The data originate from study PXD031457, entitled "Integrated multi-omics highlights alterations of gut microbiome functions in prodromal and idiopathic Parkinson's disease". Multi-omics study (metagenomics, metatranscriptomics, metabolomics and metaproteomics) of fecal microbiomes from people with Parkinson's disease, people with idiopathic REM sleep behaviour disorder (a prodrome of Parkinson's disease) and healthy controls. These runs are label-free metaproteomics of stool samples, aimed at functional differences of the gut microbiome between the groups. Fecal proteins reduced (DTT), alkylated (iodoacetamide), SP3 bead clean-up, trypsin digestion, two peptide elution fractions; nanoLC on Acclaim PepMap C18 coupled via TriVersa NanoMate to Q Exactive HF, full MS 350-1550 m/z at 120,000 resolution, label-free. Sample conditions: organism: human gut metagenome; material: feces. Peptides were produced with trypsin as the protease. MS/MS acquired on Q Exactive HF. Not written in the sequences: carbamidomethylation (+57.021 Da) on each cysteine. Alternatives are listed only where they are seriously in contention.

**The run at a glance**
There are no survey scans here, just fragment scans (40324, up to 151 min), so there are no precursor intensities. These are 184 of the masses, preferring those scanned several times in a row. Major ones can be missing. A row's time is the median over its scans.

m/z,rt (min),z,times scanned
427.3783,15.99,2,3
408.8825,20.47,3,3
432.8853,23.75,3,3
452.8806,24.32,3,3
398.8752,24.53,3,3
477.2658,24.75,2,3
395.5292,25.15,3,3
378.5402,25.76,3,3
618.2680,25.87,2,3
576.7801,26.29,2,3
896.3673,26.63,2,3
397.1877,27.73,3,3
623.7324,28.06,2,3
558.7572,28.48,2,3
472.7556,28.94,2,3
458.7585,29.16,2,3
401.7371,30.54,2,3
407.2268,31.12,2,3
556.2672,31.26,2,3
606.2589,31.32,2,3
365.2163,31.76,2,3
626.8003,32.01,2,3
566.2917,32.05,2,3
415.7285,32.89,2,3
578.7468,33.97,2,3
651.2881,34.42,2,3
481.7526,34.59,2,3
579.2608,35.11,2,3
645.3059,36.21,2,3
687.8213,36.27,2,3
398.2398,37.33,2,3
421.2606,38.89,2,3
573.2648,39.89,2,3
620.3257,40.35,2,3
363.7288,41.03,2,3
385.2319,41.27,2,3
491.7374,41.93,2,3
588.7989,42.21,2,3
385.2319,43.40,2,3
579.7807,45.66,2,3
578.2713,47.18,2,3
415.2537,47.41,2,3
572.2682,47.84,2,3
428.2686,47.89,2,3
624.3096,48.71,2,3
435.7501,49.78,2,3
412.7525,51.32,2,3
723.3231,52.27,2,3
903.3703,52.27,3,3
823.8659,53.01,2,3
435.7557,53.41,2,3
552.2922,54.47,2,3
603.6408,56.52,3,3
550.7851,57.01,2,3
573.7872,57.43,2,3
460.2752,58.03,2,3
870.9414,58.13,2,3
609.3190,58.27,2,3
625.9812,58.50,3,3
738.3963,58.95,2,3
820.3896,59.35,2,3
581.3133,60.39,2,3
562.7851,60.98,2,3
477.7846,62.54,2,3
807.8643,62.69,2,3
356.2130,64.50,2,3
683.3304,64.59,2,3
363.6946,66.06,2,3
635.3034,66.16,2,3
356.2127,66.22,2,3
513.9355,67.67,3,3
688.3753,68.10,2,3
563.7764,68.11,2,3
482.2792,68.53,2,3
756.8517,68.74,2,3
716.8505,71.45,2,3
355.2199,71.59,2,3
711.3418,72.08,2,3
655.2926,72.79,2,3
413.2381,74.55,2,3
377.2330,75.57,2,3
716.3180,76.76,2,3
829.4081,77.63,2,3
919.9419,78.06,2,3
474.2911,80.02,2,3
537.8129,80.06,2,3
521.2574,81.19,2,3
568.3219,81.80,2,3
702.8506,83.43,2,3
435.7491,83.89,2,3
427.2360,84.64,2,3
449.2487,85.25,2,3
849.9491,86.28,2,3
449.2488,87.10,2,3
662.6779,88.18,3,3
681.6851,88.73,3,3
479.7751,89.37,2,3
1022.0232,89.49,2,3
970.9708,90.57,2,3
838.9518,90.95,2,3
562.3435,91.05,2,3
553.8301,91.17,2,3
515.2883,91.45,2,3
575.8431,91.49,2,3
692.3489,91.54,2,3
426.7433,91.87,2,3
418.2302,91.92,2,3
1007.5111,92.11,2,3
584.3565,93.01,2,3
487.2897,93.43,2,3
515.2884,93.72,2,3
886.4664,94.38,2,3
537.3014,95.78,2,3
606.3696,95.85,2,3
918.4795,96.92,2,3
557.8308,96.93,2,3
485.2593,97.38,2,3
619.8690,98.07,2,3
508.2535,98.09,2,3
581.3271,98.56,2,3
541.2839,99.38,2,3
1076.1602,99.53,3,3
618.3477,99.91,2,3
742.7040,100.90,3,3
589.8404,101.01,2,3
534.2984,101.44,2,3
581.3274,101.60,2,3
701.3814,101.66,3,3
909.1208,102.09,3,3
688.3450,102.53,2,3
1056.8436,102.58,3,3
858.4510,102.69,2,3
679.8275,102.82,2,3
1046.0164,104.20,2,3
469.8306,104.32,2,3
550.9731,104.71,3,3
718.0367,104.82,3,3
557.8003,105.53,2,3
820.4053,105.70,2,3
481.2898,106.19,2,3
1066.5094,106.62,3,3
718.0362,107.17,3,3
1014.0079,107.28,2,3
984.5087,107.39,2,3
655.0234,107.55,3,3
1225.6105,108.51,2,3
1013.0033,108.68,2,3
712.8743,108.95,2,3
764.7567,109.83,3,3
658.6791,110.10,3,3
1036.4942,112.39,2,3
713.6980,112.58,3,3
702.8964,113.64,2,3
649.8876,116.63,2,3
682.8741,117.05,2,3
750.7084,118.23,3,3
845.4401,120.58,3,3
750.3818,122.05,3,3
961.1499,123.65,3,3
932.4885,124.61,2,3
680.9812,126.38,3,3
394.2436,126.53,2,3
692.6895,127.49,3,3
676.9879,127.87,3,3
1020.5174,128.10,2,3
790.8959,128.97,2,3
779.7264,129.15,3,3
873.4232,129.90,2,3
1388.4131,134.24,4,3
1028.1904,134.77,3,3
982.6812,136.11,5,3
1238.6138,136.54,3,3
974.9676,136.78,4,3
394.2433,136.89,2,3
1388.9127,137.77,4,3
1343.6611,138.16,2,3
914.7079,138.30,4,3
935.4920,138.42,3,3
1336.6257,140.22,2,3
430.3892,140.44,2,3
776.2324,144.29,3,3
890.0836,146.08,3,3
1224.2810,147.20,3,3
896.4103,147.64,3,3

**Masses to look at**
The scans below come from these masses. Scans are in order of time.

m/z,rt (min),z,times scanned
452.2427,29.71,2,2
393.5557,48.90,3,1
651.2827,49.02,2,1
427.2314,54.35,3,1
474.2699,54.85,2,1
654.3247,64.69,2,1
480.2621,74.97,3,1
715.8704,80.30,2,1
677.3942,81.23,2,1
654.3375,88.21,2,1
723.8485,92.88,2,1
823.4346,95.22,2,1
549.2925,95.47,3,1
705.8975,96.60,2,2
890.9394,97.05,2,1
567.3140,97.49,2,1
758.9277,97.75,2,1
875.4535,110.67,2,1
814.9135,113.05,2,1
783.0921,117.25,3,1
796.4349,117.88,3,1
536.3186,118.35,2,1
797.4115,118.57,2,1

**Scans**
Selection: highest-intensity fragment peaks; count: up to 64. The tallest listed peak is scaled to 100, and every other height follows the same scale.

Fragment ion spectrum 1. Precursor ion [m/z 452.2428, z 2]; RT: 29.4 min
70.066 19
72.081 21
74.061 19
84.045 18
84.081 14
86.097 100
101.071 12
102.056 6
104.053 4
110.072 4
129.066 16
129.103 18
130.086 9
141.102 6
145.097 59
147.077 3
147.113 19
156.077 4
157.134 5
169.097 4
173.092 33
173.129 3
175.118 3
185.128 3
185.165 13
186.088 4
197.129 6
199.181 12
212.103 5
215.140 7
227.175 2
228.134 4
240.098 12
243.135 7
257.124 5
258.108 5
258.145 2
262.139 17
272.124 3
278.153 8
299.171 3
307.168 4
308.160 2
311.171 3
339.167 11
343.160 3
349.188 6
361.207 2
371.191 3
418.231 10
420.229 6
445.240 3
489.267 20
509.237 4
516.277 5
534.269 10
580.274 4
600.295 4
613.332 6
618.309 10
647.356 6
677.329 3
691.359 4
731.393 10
Peptide call: TIAENIDK
Reliability: probable
Fragment matches: 74.061 = a1 | 84.045 = immonium E-H2O | 84.081 = immonium K-NH3 | 86.097 = immonium L/I | 102.056 = immonium E | 129.103 = y1-H2O | 130.086 = y1-NH3 | 147.113 = y1 | 197.129 = b2-H2O | 215.140 = b2 | 262.139 = y2 | 343.160 = int NID | 489.267 = y4 | 600.295 = y5-H2O | 618.309 = y5

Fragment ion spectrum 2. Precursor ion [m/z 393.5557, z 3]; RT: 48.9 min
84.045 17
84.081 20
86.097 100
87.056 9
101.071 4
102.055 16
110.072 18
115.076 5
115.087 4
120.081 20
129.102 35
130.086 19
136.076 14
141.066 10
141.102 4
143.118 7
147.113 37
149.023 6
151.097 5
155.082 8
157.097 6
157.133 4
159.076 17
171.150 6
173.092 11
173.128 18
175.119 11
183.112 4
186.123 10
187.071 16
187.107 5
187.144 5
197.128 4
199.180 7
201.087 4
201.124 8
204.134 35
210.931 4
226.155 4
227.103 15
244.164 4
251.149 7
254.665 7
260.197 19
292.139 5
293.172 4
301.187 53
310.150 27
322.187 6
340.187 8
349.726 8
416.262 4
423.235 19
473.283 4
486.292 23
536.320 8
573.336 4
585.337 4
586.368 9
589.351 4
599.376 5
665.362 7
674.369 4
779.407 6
Peptide call: TAHLLENVPGK
Reliability: secure
Fragment matches: 84.045 = immonium E-H2O | 84.081 = immonium K-NH3 | 86.097 = immonium L/I | 87.056 = immonium N | 102.055 = immonium E | 110.072 = immonium H | 129.102 = y1-H2O | 130.086 = y1-NH3 | 147.113 = y1 | 151.097 = y3 2+ | 155.082 = b2-H2O | 173.092 = b2 | 186.123 = y2-H2O | 187.107 = y2-NH3 | 197.128 = int VP | 204.134 = y2 | 251.149 = int HL | 292.139 = b3-H2O | 301.187 = y3 | 310.150 = b3 | 322.187 = int AHL | 423.235 = b4 | 536.320 = b5 | 665.362 = b6 | 779.407 = b7

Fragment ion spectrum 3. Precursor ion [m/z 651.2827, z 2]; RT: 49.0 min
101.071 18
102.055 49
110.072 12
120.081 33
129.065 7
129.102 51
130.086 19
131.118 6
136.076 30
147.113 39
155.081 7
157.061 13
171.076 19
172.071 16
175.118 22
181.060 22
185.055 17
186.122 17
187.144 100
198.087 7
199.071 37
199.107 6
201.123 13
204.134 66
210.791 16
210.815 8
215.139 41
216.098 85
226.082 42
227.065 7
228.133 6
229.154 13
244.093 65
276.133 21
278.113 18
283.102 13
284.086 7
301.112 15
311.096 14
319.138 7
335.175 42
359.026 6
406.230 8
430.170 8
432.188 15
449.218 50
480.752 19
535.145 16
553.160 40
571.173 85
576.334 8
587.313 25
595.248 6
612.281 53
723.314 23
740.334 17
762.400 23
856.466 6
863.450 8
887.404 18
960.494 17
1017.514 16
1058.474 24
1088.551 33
Peptide call: NEGNFQYNMGK
Reliability: secure
Fragment matches: 101.071 = immonium Q | 102.055 = immonium E | 120.081 = immonium F | 129.102 = y1-H2O | 130.086 = y1-NH3 | 136.076 = immonium Y | 147.113 = y1 | 172.071 = int GN | 186.122 = y2-H2O | 204.134 = y2 | 216.098 = a2 | 226.082 = b2-H2O | 227.065 = b2-NH3 | 244.093 = b2 | 276.133 = int FQ | 278.113 = int YN | 283.102 = b3-H2O | 284.086 = b3-NH3 | 301.112 = b3 | 319.138 = int GNF | 335.175 = y3 | 432.188 = y4-NH3 | 449.218 = y4 | 595.248 = y5-NH3 | 612.281 = y5 | 723.314 = y6-NH3 | 740.334 = y6 | 887.404 = y7 | 1058.474 = y9

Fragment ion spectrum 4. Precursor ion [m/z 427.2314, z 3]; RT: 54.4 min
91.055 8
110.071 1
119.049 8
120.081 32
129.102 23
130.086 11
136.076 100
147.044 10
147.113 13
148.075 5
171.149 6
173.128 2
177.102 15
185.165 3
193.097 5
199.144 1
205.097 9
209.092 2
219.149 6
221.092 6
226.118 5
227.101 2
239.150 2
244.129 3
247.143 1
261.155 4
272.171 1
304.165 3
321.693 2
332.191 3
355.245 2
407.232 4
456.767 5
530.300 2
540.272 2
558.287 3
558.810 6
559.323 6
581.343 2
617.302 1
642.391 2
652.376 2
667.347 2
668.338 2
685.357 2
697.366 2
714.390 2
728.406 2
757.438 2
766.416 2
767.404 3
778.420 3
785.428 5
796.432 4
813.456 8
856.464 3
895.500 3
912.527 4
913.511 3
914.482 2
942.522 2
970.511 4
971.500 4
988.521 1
Peptide call: YGFVVRPEANK
Reliability: secure
Fragment matches: 120.081 = immonium F | 129.102 = y1-H2O | 130.086 = y1-NH3 | 136.076 = immonium Y | 147.113 = y1 | 171.149 = int VV-CO | 177.102 = int GF-CO | 193.097 = a2 | 199.144 = int VV | 205.097 = int GF | 209.092 = int PE-H2O | 219.149 = int FV-CO | 221.092 = b2 | 227.101 = int PE | 244.129 = y2-NH3 | 247.143 = int FV | 261.155 = y2 | 304.165 = int GFV | 332.191 = y3 | 355.245 = int VVR | 407.232 = y7 2+ | 456.767 = y8 2+ | 530.300 = y9 2+ | 540.272 = y5-H2O | 558.287 = y5 | 558.810 = y10 2+ | 697.366 = y6-NH3 | 714.390 = y6 | 796.432 = y7-NH3 | 813.456 = y7 | 895.500 = y8-NH3 | 912.527 = y8

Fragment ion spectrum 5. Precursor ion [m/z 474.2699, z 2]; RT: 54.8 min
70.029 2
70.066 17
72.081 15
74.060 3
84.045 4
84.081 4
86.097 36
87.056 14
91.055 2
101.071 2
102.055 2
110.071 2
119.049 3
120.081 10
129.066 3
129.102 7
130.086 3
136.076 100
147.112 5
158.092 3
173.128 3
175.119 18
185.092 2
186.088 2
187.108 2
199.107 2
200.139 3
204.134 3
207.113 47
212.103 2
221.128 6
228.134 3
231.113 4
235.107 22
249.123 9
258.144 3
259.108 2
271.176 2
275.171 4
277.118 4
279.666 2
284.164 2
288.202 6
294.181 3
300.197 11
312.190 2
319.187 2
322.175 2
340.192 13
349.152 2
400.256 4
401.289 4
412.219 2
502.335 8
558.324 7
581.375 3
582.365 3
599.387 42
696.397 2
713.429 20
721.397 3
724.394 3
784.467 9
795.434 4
Peptide call: YANPTLLR
Reliability: secure
Fragment matches: 70.066 = immonium P | 74.060 = immonium T | 86.097 = immonium L/I | 87.056 = immonium N | 136.076 = immonium Y | 158.092 = y1-NH3 | 175.119 = y1 | 186.088 = int AN | 199.107 = int PT | 207.113 = a2 | 212.103 = int NP | 235.107 = b2 | 271.176 = y2-NH3 | 288.202 = y2 | 294.181 = int PTL-H2O | 300.197 = y5 2+ | 312.190 = int PTL | 349.152 = b3 | 401.289 = y3 | 502.335 = y4 | 581.375 = y5-H2O | 582.365 = y5-NH3 | 599.387 = y5 | 696.397 = y6-NH3 | 713.429 = y6 | 784.467 = y7

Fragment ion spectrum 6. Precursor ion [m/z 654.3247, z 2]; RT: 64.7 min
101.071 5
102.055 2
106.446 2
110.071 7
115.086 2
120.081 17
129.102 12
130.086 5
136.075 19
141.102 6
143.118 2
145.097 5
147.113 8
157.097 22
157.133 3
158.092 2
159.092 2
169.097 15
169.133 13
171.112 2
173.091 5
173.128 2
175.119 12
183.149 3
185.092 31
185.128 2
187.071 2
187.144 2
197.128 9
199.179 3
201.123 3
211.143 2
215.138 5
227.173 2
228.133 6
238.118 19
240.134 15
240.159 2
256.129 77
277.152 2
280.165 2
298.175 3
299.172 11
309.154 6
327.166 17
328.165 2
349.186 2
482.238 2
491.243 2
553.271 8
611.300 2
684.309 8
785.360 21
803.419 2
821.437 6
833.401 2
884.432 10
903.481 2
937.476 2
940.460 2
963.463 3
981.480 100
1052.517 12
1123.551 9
Peptide call: SPAAPVTMGFSSR
Reliability: secure
Fragment matches: 120.081 = immonium F | 141.102 = int PA-CO | 157.097 = a2 | 158.092 = y1-NH3 | 169.097 = int PA | 169.133 = int PV-CO | 173.128 = int VT-CO | 175.119 = y1 | 185.092 = b2 | 197.128 = int PV | 201.123 = int VT | 228.133 = a3 | 238.118 = b3-H2O | 240.134 = int PAA | 256.129 = b3 | 280.165 = int PVT-H2O | 298.175 = int PVT | 299.172 = a4 | 309.154 = b4-H2O | 327.166 = b4 | 328.165 = b4 isotope | 349.186 = y3 | 482.238 = y9-H2O 2+ | 491.243 = y9 2+ | 553.271 = y5 | 684.309 = y6 | 785.360 = y7 | 884.432 = y8 | 963.463 = y9-H2O | 981.480 = y9 | 1052.517 = y10 | 1123.551 = y11

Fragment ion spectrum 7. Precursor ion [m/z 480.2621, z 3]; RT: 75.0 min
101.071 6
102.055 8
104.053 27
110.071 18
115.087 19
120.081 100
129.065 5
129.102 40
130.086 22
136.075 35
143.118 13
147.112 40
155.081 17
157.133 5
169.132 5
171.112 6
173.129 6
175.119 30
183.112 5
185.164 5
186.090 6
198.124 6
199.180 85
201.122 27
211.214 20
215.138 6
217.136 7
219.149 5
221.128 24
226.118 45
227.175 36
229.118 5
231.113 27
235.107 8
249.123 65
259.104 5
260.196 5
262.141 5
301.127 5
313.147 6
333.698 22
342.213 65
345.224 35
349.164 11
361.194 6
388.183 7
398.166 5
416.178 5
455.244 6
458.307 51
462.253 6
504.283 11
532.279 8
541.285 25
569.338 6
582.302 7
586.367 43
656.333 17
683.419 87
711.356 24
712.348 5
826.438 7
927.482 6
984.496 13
Peptide call: LIMPGTGIGHLSDK
Reliability: secure
Fragment matches: 104.053 = immonium M | 110.071 = immonium H | 129.102 = y1-H2O | 130.086 = y1-NH3 | 147.112 = y1 | 199.180 = a2 | 227.175 = b2 | 262.141 = y2 | 313.147 = int PGTG | 349.164 = y3 | 361.194 = y11 3+ | 455.244 = y9-H2O 2+ | 462.253 = y4 | 532.279 = y11-H2O 2+ | 541.285 = y11 2+ | 656.333 = y6 | 826.438 = y8 | 927.482 = y9 | 984.496 = y10

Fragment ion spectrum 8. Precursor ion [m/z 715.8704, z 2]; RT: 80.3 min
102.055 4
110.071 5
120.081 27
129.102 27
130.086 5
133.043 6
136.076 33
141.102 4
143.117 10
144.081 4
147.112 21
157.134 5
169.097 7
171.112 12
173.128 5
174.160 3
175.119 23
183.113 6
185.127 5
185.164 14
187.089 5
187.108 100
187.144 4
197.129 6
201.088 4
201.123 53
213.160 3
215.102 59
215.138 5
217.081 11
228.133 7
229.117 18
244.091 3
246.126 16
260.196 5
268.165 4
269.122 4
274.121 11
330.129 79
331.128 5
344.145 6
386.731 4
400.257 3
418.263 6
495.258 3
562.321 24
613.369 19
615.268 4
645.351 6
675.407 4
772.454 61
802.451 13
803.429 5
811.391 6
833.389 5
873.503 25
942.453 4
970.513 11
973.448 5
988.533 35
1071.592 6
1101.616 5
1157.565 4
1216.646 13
Peptide call: DVDIDTPIGSGTIK
Reliability: secure
Fragment matches: 129.102 = y1-H2O | 130.086 = y1-NH3 | 143.117 = int IG-CO | 147.112 = y1 | 171.112 = int IG | 187.108 = a2 | 187.144 = int TI-CO | 197.129 = int TI-H2O | 201.123 = int DI-CO | 215.102 = b2 | 215.138 = int TI | 217.081 = int DT | 229.117 = int DI | 260.196 = y2 | 268.165 = int PIG | 330.129 = b3 | 331.128 = b3 isotope | 344.145 = int DID | 386.731 = y8 2+ | 400.257 = y4-H2O | 418.263 = y4 | 562.321 = y6 | 675.407 = y7 | 772.454 = y8 | 873.503 = y9 | 970.513 = y10-H2O | 988.533 = y10 | 1101.616 = y11 | 1216.646 = y12

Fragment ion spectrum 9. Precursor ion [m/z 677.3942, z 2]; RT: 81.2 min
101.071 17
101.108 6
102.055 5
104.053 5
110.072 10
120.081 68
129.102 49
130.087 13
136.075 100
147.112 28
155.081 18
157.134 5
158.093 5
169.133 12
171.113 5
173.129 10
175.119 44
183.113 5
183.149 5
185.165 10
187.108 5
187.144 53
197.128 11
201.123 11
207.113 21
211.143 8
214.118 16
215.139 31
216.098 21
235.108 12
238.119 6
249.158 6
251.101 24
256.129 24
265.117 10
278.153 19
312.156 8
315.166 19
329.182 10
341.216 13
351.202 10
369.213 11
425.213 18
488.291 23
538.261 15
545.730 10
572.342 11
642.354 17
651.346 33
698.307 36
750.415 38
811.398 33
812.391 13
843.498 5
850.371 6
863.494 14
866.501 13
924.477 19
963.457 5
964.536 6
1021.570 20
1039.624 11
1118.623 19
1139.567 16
Peptide call: KADPVILEPIMK
Reliability: probable
Fragment matches: 101.108 = a1 | 102.055 = immonium E | 104.053 = immonium M | 129.102 = y1-H2O | 130.087 = y1-NH3 | 147.112 = y1 | 183.113 = b2-NH3 | 278.153 = y2 | 315.166 = b3 | 488.291 = y4 | 843.498 = y7 | 866.501 = b8 | 1039.624 = y9

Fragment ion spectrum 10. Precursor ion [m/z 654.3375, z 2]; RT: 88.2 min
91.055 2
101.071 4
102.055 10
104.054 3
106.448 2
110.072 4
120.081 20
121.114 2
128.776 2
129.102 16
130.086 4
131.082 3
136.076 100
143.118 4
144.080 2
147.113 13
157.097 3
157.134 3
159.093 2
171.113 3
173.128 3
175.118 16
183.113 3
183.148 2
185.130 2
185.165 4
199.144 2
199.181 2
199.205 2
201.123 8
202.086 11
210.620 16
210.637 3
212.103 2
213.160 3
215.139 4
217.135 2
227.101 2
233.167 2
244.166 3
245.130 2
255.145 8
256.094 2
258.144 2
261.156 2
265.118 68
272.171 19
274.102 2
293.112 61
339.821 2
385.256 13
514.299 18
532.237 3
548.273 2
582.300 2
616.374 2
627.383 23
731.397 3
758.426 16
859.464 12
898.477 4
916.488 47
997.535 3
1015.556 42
Peptide call: no peptide assigned

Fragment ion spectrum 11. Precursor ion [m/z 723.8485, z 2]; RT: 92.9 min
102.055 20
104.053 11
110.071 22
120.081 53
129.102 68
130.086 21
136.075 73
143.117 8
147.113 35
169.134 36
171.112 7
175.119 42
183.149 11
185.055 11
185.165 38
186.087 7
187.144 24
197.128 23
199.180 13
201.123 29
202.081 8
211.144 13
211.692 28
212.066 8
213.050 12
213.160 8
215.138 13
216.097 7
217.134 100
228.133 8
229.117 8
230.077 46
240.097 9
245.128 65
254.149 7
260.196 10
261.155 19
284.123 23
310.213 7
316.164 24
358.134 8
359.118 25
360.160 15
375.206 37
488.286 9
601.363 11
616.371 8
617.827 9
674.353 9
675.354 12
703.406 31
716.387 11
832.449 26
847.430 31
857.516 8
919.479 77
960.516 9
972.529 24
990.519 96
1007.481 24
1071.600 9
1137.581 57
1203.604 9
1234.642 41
Peptide call: DNEQLMDLLNNK
Reliability: secure
Fragment matches: 102.055 = immonium E | 104.053 = immonium M | 129.102 = y1-H2O | 130.086 = y1-NH3 | 147.113 = y1 | 202.081 = a2 | 212.066 = b2-H2O | 213.050 = b2-NH3 | 230.077 = b2 | 261.155 = y2 | 359.118 = b3 | 375.206 = y3 | 488.286 = y4 | 601.363 = y5 | 716.387 = y6 | 847.430 = y7 | 960.516 = y8

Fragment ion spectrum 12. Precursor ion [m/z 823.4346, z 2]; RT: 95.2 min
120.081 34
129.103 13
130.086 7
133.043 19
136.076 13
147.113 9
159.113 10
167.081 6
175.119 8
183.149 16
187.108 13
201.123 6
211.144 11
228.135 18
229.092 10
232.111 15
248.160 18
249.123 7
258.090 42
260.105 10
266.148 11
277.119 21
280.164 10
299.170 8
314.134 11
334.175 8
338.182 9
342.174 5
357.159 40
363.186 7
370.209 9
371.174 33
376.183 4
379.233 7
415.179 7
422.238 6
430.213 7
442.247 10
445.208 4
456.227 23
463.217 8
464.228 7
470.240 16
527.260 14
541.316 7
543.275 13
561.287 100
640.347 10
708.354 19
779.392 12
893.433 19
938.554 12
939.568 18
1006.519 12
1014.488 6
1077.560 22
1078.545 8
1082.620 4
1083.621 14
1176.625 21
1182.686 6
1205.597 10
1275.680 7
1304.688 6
Peptide call: LPCVVAINAFPTDTK
Reliability: secure
Fragment matches: 120.081 = immonium F | 129.103 = y1-H2O | 130.086 = y1-NH3 | 133.043 = immonium C(cam) | 147.113 = y1 | 183.149 = a2 | 211.144 = b2 | 228.135 = int IN | 232.111 = int CV-CO | 248.160 = y2 | 258.090 = int PC | 260.105 = int CV | 299.170 = int AIN | 314.134 = int PTD | 357.159 = int PCV | 363.186 = y3 | 370.209 = int AINA | 371.174 = b3 | 415.179 = int PTDT | 430.213 = int CVVA | 442.247 = a4 | 456.227 = int PCVV | 470.240 = b4 | 527.260 = int PCVVA | 543.275 = y5-H2O | 561.287 = y5 | 640.347 = b6 | 708.354 = y6 | 779.392 = y7 | 893.433 = y8 | 1006.519 = y9 | 1077.560 = y10 | 1078.545 = y10 isotope | 1176.625 = y11

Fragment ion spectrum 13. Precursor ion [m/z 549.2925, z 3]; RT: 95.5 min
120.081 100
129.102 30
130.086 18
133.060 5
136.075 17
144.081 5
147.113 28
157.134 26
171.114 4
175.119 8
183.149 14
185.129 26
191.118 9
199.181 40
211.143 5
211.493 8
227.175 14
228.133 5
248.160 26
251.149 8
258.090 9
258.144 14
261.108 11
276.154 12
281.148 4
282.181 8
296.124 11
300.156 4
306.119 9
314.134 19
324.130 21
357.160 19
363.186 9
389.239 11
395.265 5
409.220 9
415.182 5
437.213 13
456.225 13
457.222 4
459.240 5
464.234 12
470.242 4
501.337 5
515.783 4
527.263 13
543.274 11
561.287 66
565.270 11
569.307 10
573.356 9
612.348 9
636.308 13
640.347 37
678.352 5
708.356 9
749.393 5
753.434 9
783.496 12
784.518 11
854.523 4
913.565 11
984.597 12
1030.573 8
The same neutral mass as scan 12, at another charge and at about the same time. The peaks in common include scan 12's b2, b4, b6, y1, y2, y3, y5 and y6.
Peptide call: LPCVVAINAFPTDTK
Reliability: secure
Fragment matches: 120.081 = immonium F | 129.102 = y1-H2O | 130.086 = y1-NH3 | 147.113 = y1 | 171.114 = int VA | 183.149 = a2 | 211.143 = b2 | 228.133 = int IN | 248.160 = y2 | 258.090 = int PC | 281.148 = y5 2+ | 296.124 = int PTD-H2O | 314.134 = int PTD | 357.160 = int PCV | 363.186 = y3 | 415.182 = int PTDT | 456.225 = int PCVV | 457.222 = int PCVV isotope | 464.234 = y4 | 470.242 = b4 | 527.263 = int PCVVA | 561.287 = y5 | 569.307 = b5 | 612.348 = a6 | 640.347 = b6 | 708.356 = y6 | 753.434 = b7
Likely co-fragmented peptide: IAEGLIALAVK (2+, m/z 549.35): 185.129 = b2 | 501.337 = y5 | 784.518 = y8 | 913.565 = y9 | 984.597 = y10

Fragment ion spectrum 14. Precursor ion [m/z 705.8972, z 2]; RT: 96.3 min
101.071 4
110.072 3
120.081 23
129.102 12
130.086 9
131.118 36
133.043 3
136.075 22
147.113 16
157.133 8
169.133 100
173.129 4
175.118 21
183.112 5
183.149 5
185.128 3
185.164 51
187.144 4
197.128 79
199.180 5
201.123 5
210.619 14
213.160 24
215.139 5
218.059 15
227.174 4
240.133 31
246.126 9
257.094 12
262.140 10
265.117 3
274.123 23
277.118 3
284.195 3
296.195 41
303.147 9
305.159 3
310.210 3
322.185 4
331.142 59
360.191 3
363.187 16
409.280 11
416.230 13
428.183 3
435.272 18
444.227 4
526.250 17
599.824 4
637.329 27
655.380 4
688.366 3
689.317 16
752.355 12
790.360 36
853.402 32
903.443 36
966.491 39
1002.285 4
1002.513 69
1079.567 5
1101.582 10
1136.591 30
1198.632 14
Peptide call: VLPVVITYYTDK
Reliability: secure
Fragment matches: 129.102 = y1-H2O | 130.086 = y1-NH3 | 136.075 = immonium Y | 147.113 = y1 | 185.164 = a2 | 213.160 = b2 | 262.140 = y2 | 296.195 = int PVV | 310.210 = b3 | 363.187 = y3 | 409.280 = b4 | 428.183 = int TYY | 526.250 = y4 | 599.824 = y10 2+ | 689.317 = y5 | 790.360 = y6 | 903.443 = y7 | 1002.513 = y8 | 1101.582 = y9 | 1198.632 = y10

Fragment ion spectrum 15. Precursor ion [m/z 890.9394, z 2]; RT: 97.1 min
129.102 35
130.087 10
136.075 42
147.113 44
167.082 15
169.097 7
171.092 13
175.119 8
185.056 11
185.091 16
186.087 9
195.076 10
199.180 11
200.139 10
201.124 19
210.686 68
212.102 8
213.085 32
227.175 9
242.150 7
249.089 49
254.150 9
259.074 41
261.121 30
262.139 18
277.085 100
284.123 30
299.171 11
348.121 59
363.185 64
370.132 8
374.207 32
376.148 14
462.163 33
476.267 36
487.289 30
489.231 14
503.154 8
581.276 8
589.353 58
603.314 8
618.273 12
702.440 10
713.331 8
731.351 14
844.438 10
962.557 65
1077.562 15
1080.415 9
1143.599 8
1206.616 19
Peptide call: M[Oxidation]EANLEDPYILITDK
Reliability: secure
Fragment matches: 129.102 = y1-H2O | 130.087 = y1-NH3 | 136.075 = immonium Y | 147.113 = y1 | 186.087 = int AN | 199.180 = int IL-CO | 213.085 = b2-CH4SO | 227.175 = int IL | 249.089 = a2 | 259.074 = b2-H2O | 261.121 = int PY | 262.139 = y2 | 277.085 = b2 | 284.123 = b3-CH4SO | 299.171 = int ANL | 348.121 = b3 | 363.185 = y3 | 374.207 = int PYI | 376.148 = int DPY | 462.163 = b4 | 476.267 = y4 | 487.289 = int PYIL | 489.231 = int DPYI | 589.353 = y5 | 702.440 = y6 | 962.557 = y8 | 1077.562 = y9 | 1206.616 = y10

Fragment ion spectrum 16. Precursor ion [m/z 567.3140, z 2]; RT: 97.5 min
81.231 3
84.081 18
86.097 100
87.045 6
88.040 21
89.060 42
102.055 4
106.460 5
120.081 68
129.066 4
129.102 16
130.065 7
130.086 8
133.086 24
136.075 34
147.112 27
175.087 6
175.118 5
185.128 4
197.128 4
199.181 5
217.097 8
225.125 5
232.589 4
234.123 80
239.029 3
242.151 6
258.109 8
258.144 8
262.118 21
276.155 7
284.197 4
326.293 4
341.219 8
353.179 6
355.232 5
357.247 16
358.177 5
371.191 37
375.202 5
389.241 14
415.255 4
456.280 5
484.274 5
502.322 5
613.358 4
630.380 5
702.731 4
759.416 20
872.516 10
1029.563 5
Peptide call: NFIEQIIEK
Reliability: secure
Fragment matches: 84.081 = immonium K-NH3 | 86.097 = immonium L/I | 102.055 = immonium E | 120.081 = immonium F | 129.102 = y1-H2O | 130.086 = y1-NH3 | 147.112 = y1 | 234.123 = a2 | 242.151 = int QI | 258.109 = int EQ | 258.144 = y2-H2O | 262.118 = b2 | 276.155 = y2 | 353.179 = int IEQ-H2O | 355.232 = int QII | 358.177 = b3-NH3 | 371.191 = int IEQ | 375.202 = b3 | 389.241 = y3 | 484.274 = int IEQI | 502.322 = y4 | 613.358 = y5-NH3 | 630.380 = y5 | 759.416 = y6 | 872.516 = y7

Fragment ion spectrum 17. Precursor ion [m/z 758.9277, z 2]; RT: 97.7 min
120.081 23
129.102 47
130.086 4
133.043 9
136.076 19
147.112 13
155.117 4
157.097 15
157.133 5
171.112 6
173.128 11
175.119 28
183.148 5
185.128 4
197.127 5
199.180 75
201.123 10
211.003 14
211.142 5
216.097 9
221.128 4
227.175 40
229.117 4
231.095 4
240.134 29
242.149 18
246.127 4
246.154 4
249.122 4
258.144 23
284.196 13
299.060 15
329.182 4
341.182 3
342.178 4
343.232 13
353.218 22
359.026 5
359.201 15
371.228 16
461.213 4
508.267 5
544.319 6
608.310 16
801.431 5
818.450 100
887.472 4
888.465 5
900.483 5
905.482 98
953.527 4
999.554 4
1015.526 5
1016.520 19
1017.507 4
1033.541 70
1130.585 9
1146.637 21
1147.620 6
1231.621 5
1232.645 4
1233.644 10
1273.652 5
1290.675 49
Peptide call: LLGSIQSPITNFAR
Reliability: secure
Fragment matches: 120.081 = immonium F | 171.112 = int LG | 173.128 = int SI-CO | 175.119 = y1 | 183.148 = int PI-CO | 199.180 = a2 | 201.123 = int SI | 211.142 = int PI | 216.097 = int QS | 227.175 = b2 | 240.134 = int LGS-H2O | 242.149 = int IQ | 246.154 = y2 | 258.144 = int LGS | 284.196 = b3 | 329.182 = int SIQ | 343.232 = a4 | 353.218 = b4-H2O | 371.228 = b4 | 508.267 = y9-H2O 2+ | 608.310 = y5 | 801.431 = y7-NH3 | 818.450 = y7 | 887.472 = y8-H2O | 888.465 = y8-NH3 | 905.482 = y8 | 1015.526 = y9-H2O | 1016.520 = y9-NH3 | 1017.507 = y9-NH3 isotope | 1033.541 = y9 | 1233.644 = y11 | 1273.652 = y12-NH3 | 1290.675 = y12

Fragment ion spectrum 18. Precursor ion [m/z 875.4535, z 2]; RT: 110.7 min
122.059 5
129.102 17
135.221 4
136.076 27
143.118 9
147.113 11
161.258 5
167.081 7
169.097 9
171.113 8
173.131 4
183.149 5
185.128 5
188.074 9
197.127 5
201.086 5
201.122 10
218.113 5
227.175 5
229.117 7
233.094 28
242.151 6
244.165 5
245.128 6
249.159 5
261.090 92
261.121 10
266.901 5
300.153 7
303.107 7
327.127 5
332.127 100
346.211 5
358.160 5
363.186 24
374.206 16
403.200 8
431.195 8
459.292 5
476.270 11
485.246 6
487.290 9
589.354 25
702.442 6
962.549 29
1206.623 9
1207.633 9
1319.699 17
Peptide call: MEAVLDEPYILITDK
Reliability: secure
Fragment matches: 129.102 = y1-H2O | 136.076 = immonium Y | 143.118 = int AV-CO | 147.113 = y1 | 171.113 = int AV | 201.086 = int EA | 201.122 = int LD-CO | 227.175 = int IL | 229.117 = int LD | 233.094 = a2 | 261.090 = b2 | 261.121 = int PY | 300.153 = int EAV | 332.127 = b3 | 358.160 = int LDE | 363.186 = y3 | 374.206 = int PYI | 403.200 = a4 | 431.195 = b4 | 476.270 = y4 | 487.290 = int PYIL | 589.354 = y5 | 702.442 = y6 | 962.549 = y8 | 1206.623 = y10 | 1207.633 = y10 isotope | 1319.699 = y11

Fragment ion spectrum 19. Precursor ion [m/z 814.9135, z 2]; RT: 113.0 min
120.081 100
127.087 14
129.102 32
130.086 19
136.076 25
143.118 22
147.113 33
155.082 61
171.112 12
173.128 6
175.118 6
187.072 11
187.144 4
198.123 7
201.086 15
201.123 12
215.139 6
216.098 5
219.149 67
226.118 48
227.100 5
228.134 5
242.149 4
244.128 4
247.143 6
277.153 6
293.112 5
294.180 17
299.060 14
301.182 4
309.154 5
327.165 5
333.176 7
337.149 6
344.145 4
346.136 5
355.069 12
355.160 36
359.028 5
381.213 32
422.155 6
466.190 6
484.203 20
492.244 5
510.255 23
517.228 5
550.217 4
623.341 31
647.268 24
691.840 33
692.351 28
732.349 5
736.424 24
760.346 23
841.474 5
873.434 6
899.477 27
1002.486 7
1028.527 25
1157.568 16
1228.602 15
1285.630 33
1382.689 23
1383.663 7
Peptide call: FVPGAEEYIIESFK
Reliability: uncertain
Close rivals: FVPGAEEYILESFK, uncertain
Fragment matches (top candidate): 120.081 = immonium F | 127.087 = int PG-CO | 129.102 = y1-H2O | 130.086 = y1-NH3 | 136.076 = immonium Y | 147.113 = y1 | 155.082 = int PG | 201.086 = int AE | 219.149 = a2 | 226.118 = int PGA | 247.143 = b2 | 277.153 = y2-NH3 | 293.112 = int EY | 294.180 = y2 | 355.160 = int PGAE | 381.213 = y3 | 422.155 = int EEY | 484.203 = int PGAEE | 492.244 = y4-H2O | 510.255 = y4 | 623.341 = y5 | 647.268 = int PGAEEY | 691.840 = y12 2+ | 692.351 = y12 2+ isotope | 736.424 = y6 | 899.477 = y7 | 1028.527 = y8 | 1157.568 = y9 | 1228.602 = y10 | 1285.630 = y11 | 1382.689 = y12

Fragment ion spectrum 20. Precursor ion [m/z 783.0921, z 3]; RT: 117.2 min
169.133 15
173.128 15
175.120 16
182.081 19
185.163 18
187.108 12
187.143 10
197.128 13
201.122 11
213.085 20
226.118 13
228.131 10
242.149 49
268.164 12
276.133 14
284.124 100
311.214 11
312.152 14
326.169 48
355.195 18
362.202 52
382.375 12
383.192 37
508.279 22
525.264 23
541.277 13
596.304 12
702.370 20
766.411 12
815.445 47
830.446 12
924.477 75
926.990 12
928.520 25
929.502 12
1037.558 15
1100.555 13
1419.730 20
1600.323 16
Peptide call: IQFTPDLLPADVIGTQIYSQK
Reliability: secure
Fragment matches: 242.149 = b2 | 284.124 = int PAD | 326.169 = int PDL | 362.202 = y3 | 383.192 = int PADV | 525.264 = y4 | 766.411 = y6 | 815.445 = b7 | 924.477 = y8 | 928.520 = b8 | 929.502 = y17 2+ | 1037.558 = y9 | 1419.730 = y13

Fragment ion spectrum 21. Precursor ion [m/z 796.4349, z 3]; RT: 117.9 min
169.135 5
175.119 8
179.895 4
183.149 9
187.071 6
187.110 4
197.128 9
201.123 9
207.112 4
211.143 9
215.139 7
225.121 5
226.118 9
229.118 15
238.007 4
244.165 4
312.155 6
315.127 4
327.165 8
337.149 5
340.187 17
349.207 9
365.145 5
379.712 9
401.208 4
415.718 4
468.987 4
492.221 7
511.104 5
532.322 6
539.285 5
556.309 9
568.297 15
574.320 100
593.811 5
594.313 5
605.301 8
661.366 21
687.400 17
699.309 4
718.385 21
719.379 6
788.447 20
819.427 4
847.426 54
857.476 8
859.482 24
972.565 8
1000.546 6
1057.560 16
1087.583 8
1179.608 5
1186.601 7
Peptide call: not identified

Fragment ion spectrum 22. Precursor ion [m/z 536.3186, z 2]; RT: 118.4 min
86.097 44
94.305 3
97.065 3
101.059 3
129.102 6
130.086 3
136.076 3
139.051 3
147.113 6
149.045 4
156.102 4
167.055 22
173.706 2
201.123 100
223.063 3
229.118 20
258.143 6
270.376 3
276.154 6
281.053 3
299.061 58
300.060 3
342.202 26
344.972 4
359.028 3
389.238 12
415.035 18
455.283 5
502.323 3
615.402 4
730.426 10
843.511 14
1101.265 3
Peptide call: DILDLLLEK
Reliability: secure
Fragment matches: 86.097 = immonium L/I | 129.102 = y1-H2O | 130.086 = y1-NH3 | 147.113 = y1 | 201.123 = a2 | 229.118 = b2 | 258.143 = y2-H2O | 276.154 = y2 | 342.202 = b3 | 389.238 = y3 | 455.283 = int ILDL | 502.323 = y4 | 615.402 = y5 | 730.426 = y6 | 843.511 = y7

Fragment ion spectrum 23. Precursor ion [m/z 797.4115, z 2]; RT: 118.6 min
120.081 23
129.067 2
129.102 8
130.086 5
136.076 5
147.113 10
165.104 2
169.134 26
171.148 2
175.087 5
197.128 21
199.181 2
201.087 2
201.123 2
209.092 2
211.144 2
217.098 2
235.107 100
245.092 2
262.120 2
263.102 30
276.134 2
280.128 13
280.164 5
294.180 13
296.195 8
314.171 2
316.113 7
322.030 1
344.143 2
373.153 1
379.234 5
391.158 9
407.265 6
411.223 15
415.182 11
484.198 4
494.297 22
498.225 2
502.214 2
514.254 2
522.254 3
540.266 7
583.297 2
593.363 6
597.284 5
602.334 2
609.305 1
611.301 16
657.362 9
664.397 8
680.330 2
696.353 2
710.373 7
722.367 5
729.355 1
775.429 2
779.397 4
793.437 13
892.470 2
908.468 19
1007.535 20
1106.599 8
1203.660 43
Peptide call: DFQPVVDEAVSLFK
Reliability: secure
Fragment matches: 120.081 = immonium F | 129.102 = y1-H2O | 130.086 = y1-NH3 | 147.113 = y1 | 169.134 = int PV-CO | 197.128 = int PV | 201.087 = int EA | 201.123 = int SL | 235.107 = a2 | 245.092 = b2-H2O | 263.102 = b2 | 276.134 = int FQ | 294.180 = y2 | 296.195 = int PVV | 314.171 = int VVD | 316.113 = int DEA | 344.143 = int VDE | 373.153 = b3-H2O | 391.158 = b3 | 407.265 = y3 | 411.223 = int PVVD | 415.182 = int VDEA | 494.297 = y4 | 540.266 = int PVVDE | 593.363 = y5 | 602.334 = y11 2+ | 611.301 = int PVVDEA | 657.362 = y12-H2O 2+ | 664.397 = y6 | 775.429 = y7-H2O | 793.437 = y7 | 908.468 = y8 | 1007.535 = y9 | 1106.599 = y10 | 1203.660 = y11

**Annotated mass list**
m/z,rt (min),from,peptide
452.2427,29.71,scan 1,TIAENIDK
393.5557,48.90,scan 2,TAHLLENVPGK
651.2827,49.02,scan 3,NEGNFQYNMGK
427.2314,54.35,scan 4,YGFVVRPEANK
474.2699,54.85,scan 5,YANPTLLR
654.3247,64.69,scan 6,SPAAPVTMGFSSR
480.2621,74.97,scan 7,LIMPGTGIGHLSDK
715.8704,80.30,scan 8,DVDIDTPIGSGTIK
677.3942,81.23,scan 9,KADPVILEPIMK
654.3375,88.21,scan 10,unknown
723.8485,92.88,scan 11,DNEQLMDLLNNK
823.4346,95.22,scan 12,LPCVVAINAFPTDTK
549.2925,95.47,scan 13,LPCVVAINAFPTDTK
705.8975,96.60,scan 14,VLPVVITYYTDK
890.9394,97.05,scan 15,M[Oxidation]EANLEDPYILITDK
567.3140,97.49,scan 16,NFIEQIIEK
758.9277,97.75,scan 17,LLGSIQSPITNFAR
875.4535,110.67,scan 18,MEAVLDEPYILITDK
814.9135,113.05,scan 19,FVPGAEEYIIESFK (I or L uncertain)
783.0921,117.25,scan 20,IQFTPDLLPADVIGTQIYSQK
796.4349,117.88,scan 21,unknown
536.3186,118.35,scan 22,DILDLLLEK
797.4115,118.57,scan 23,DFQPVVDEAVSLFK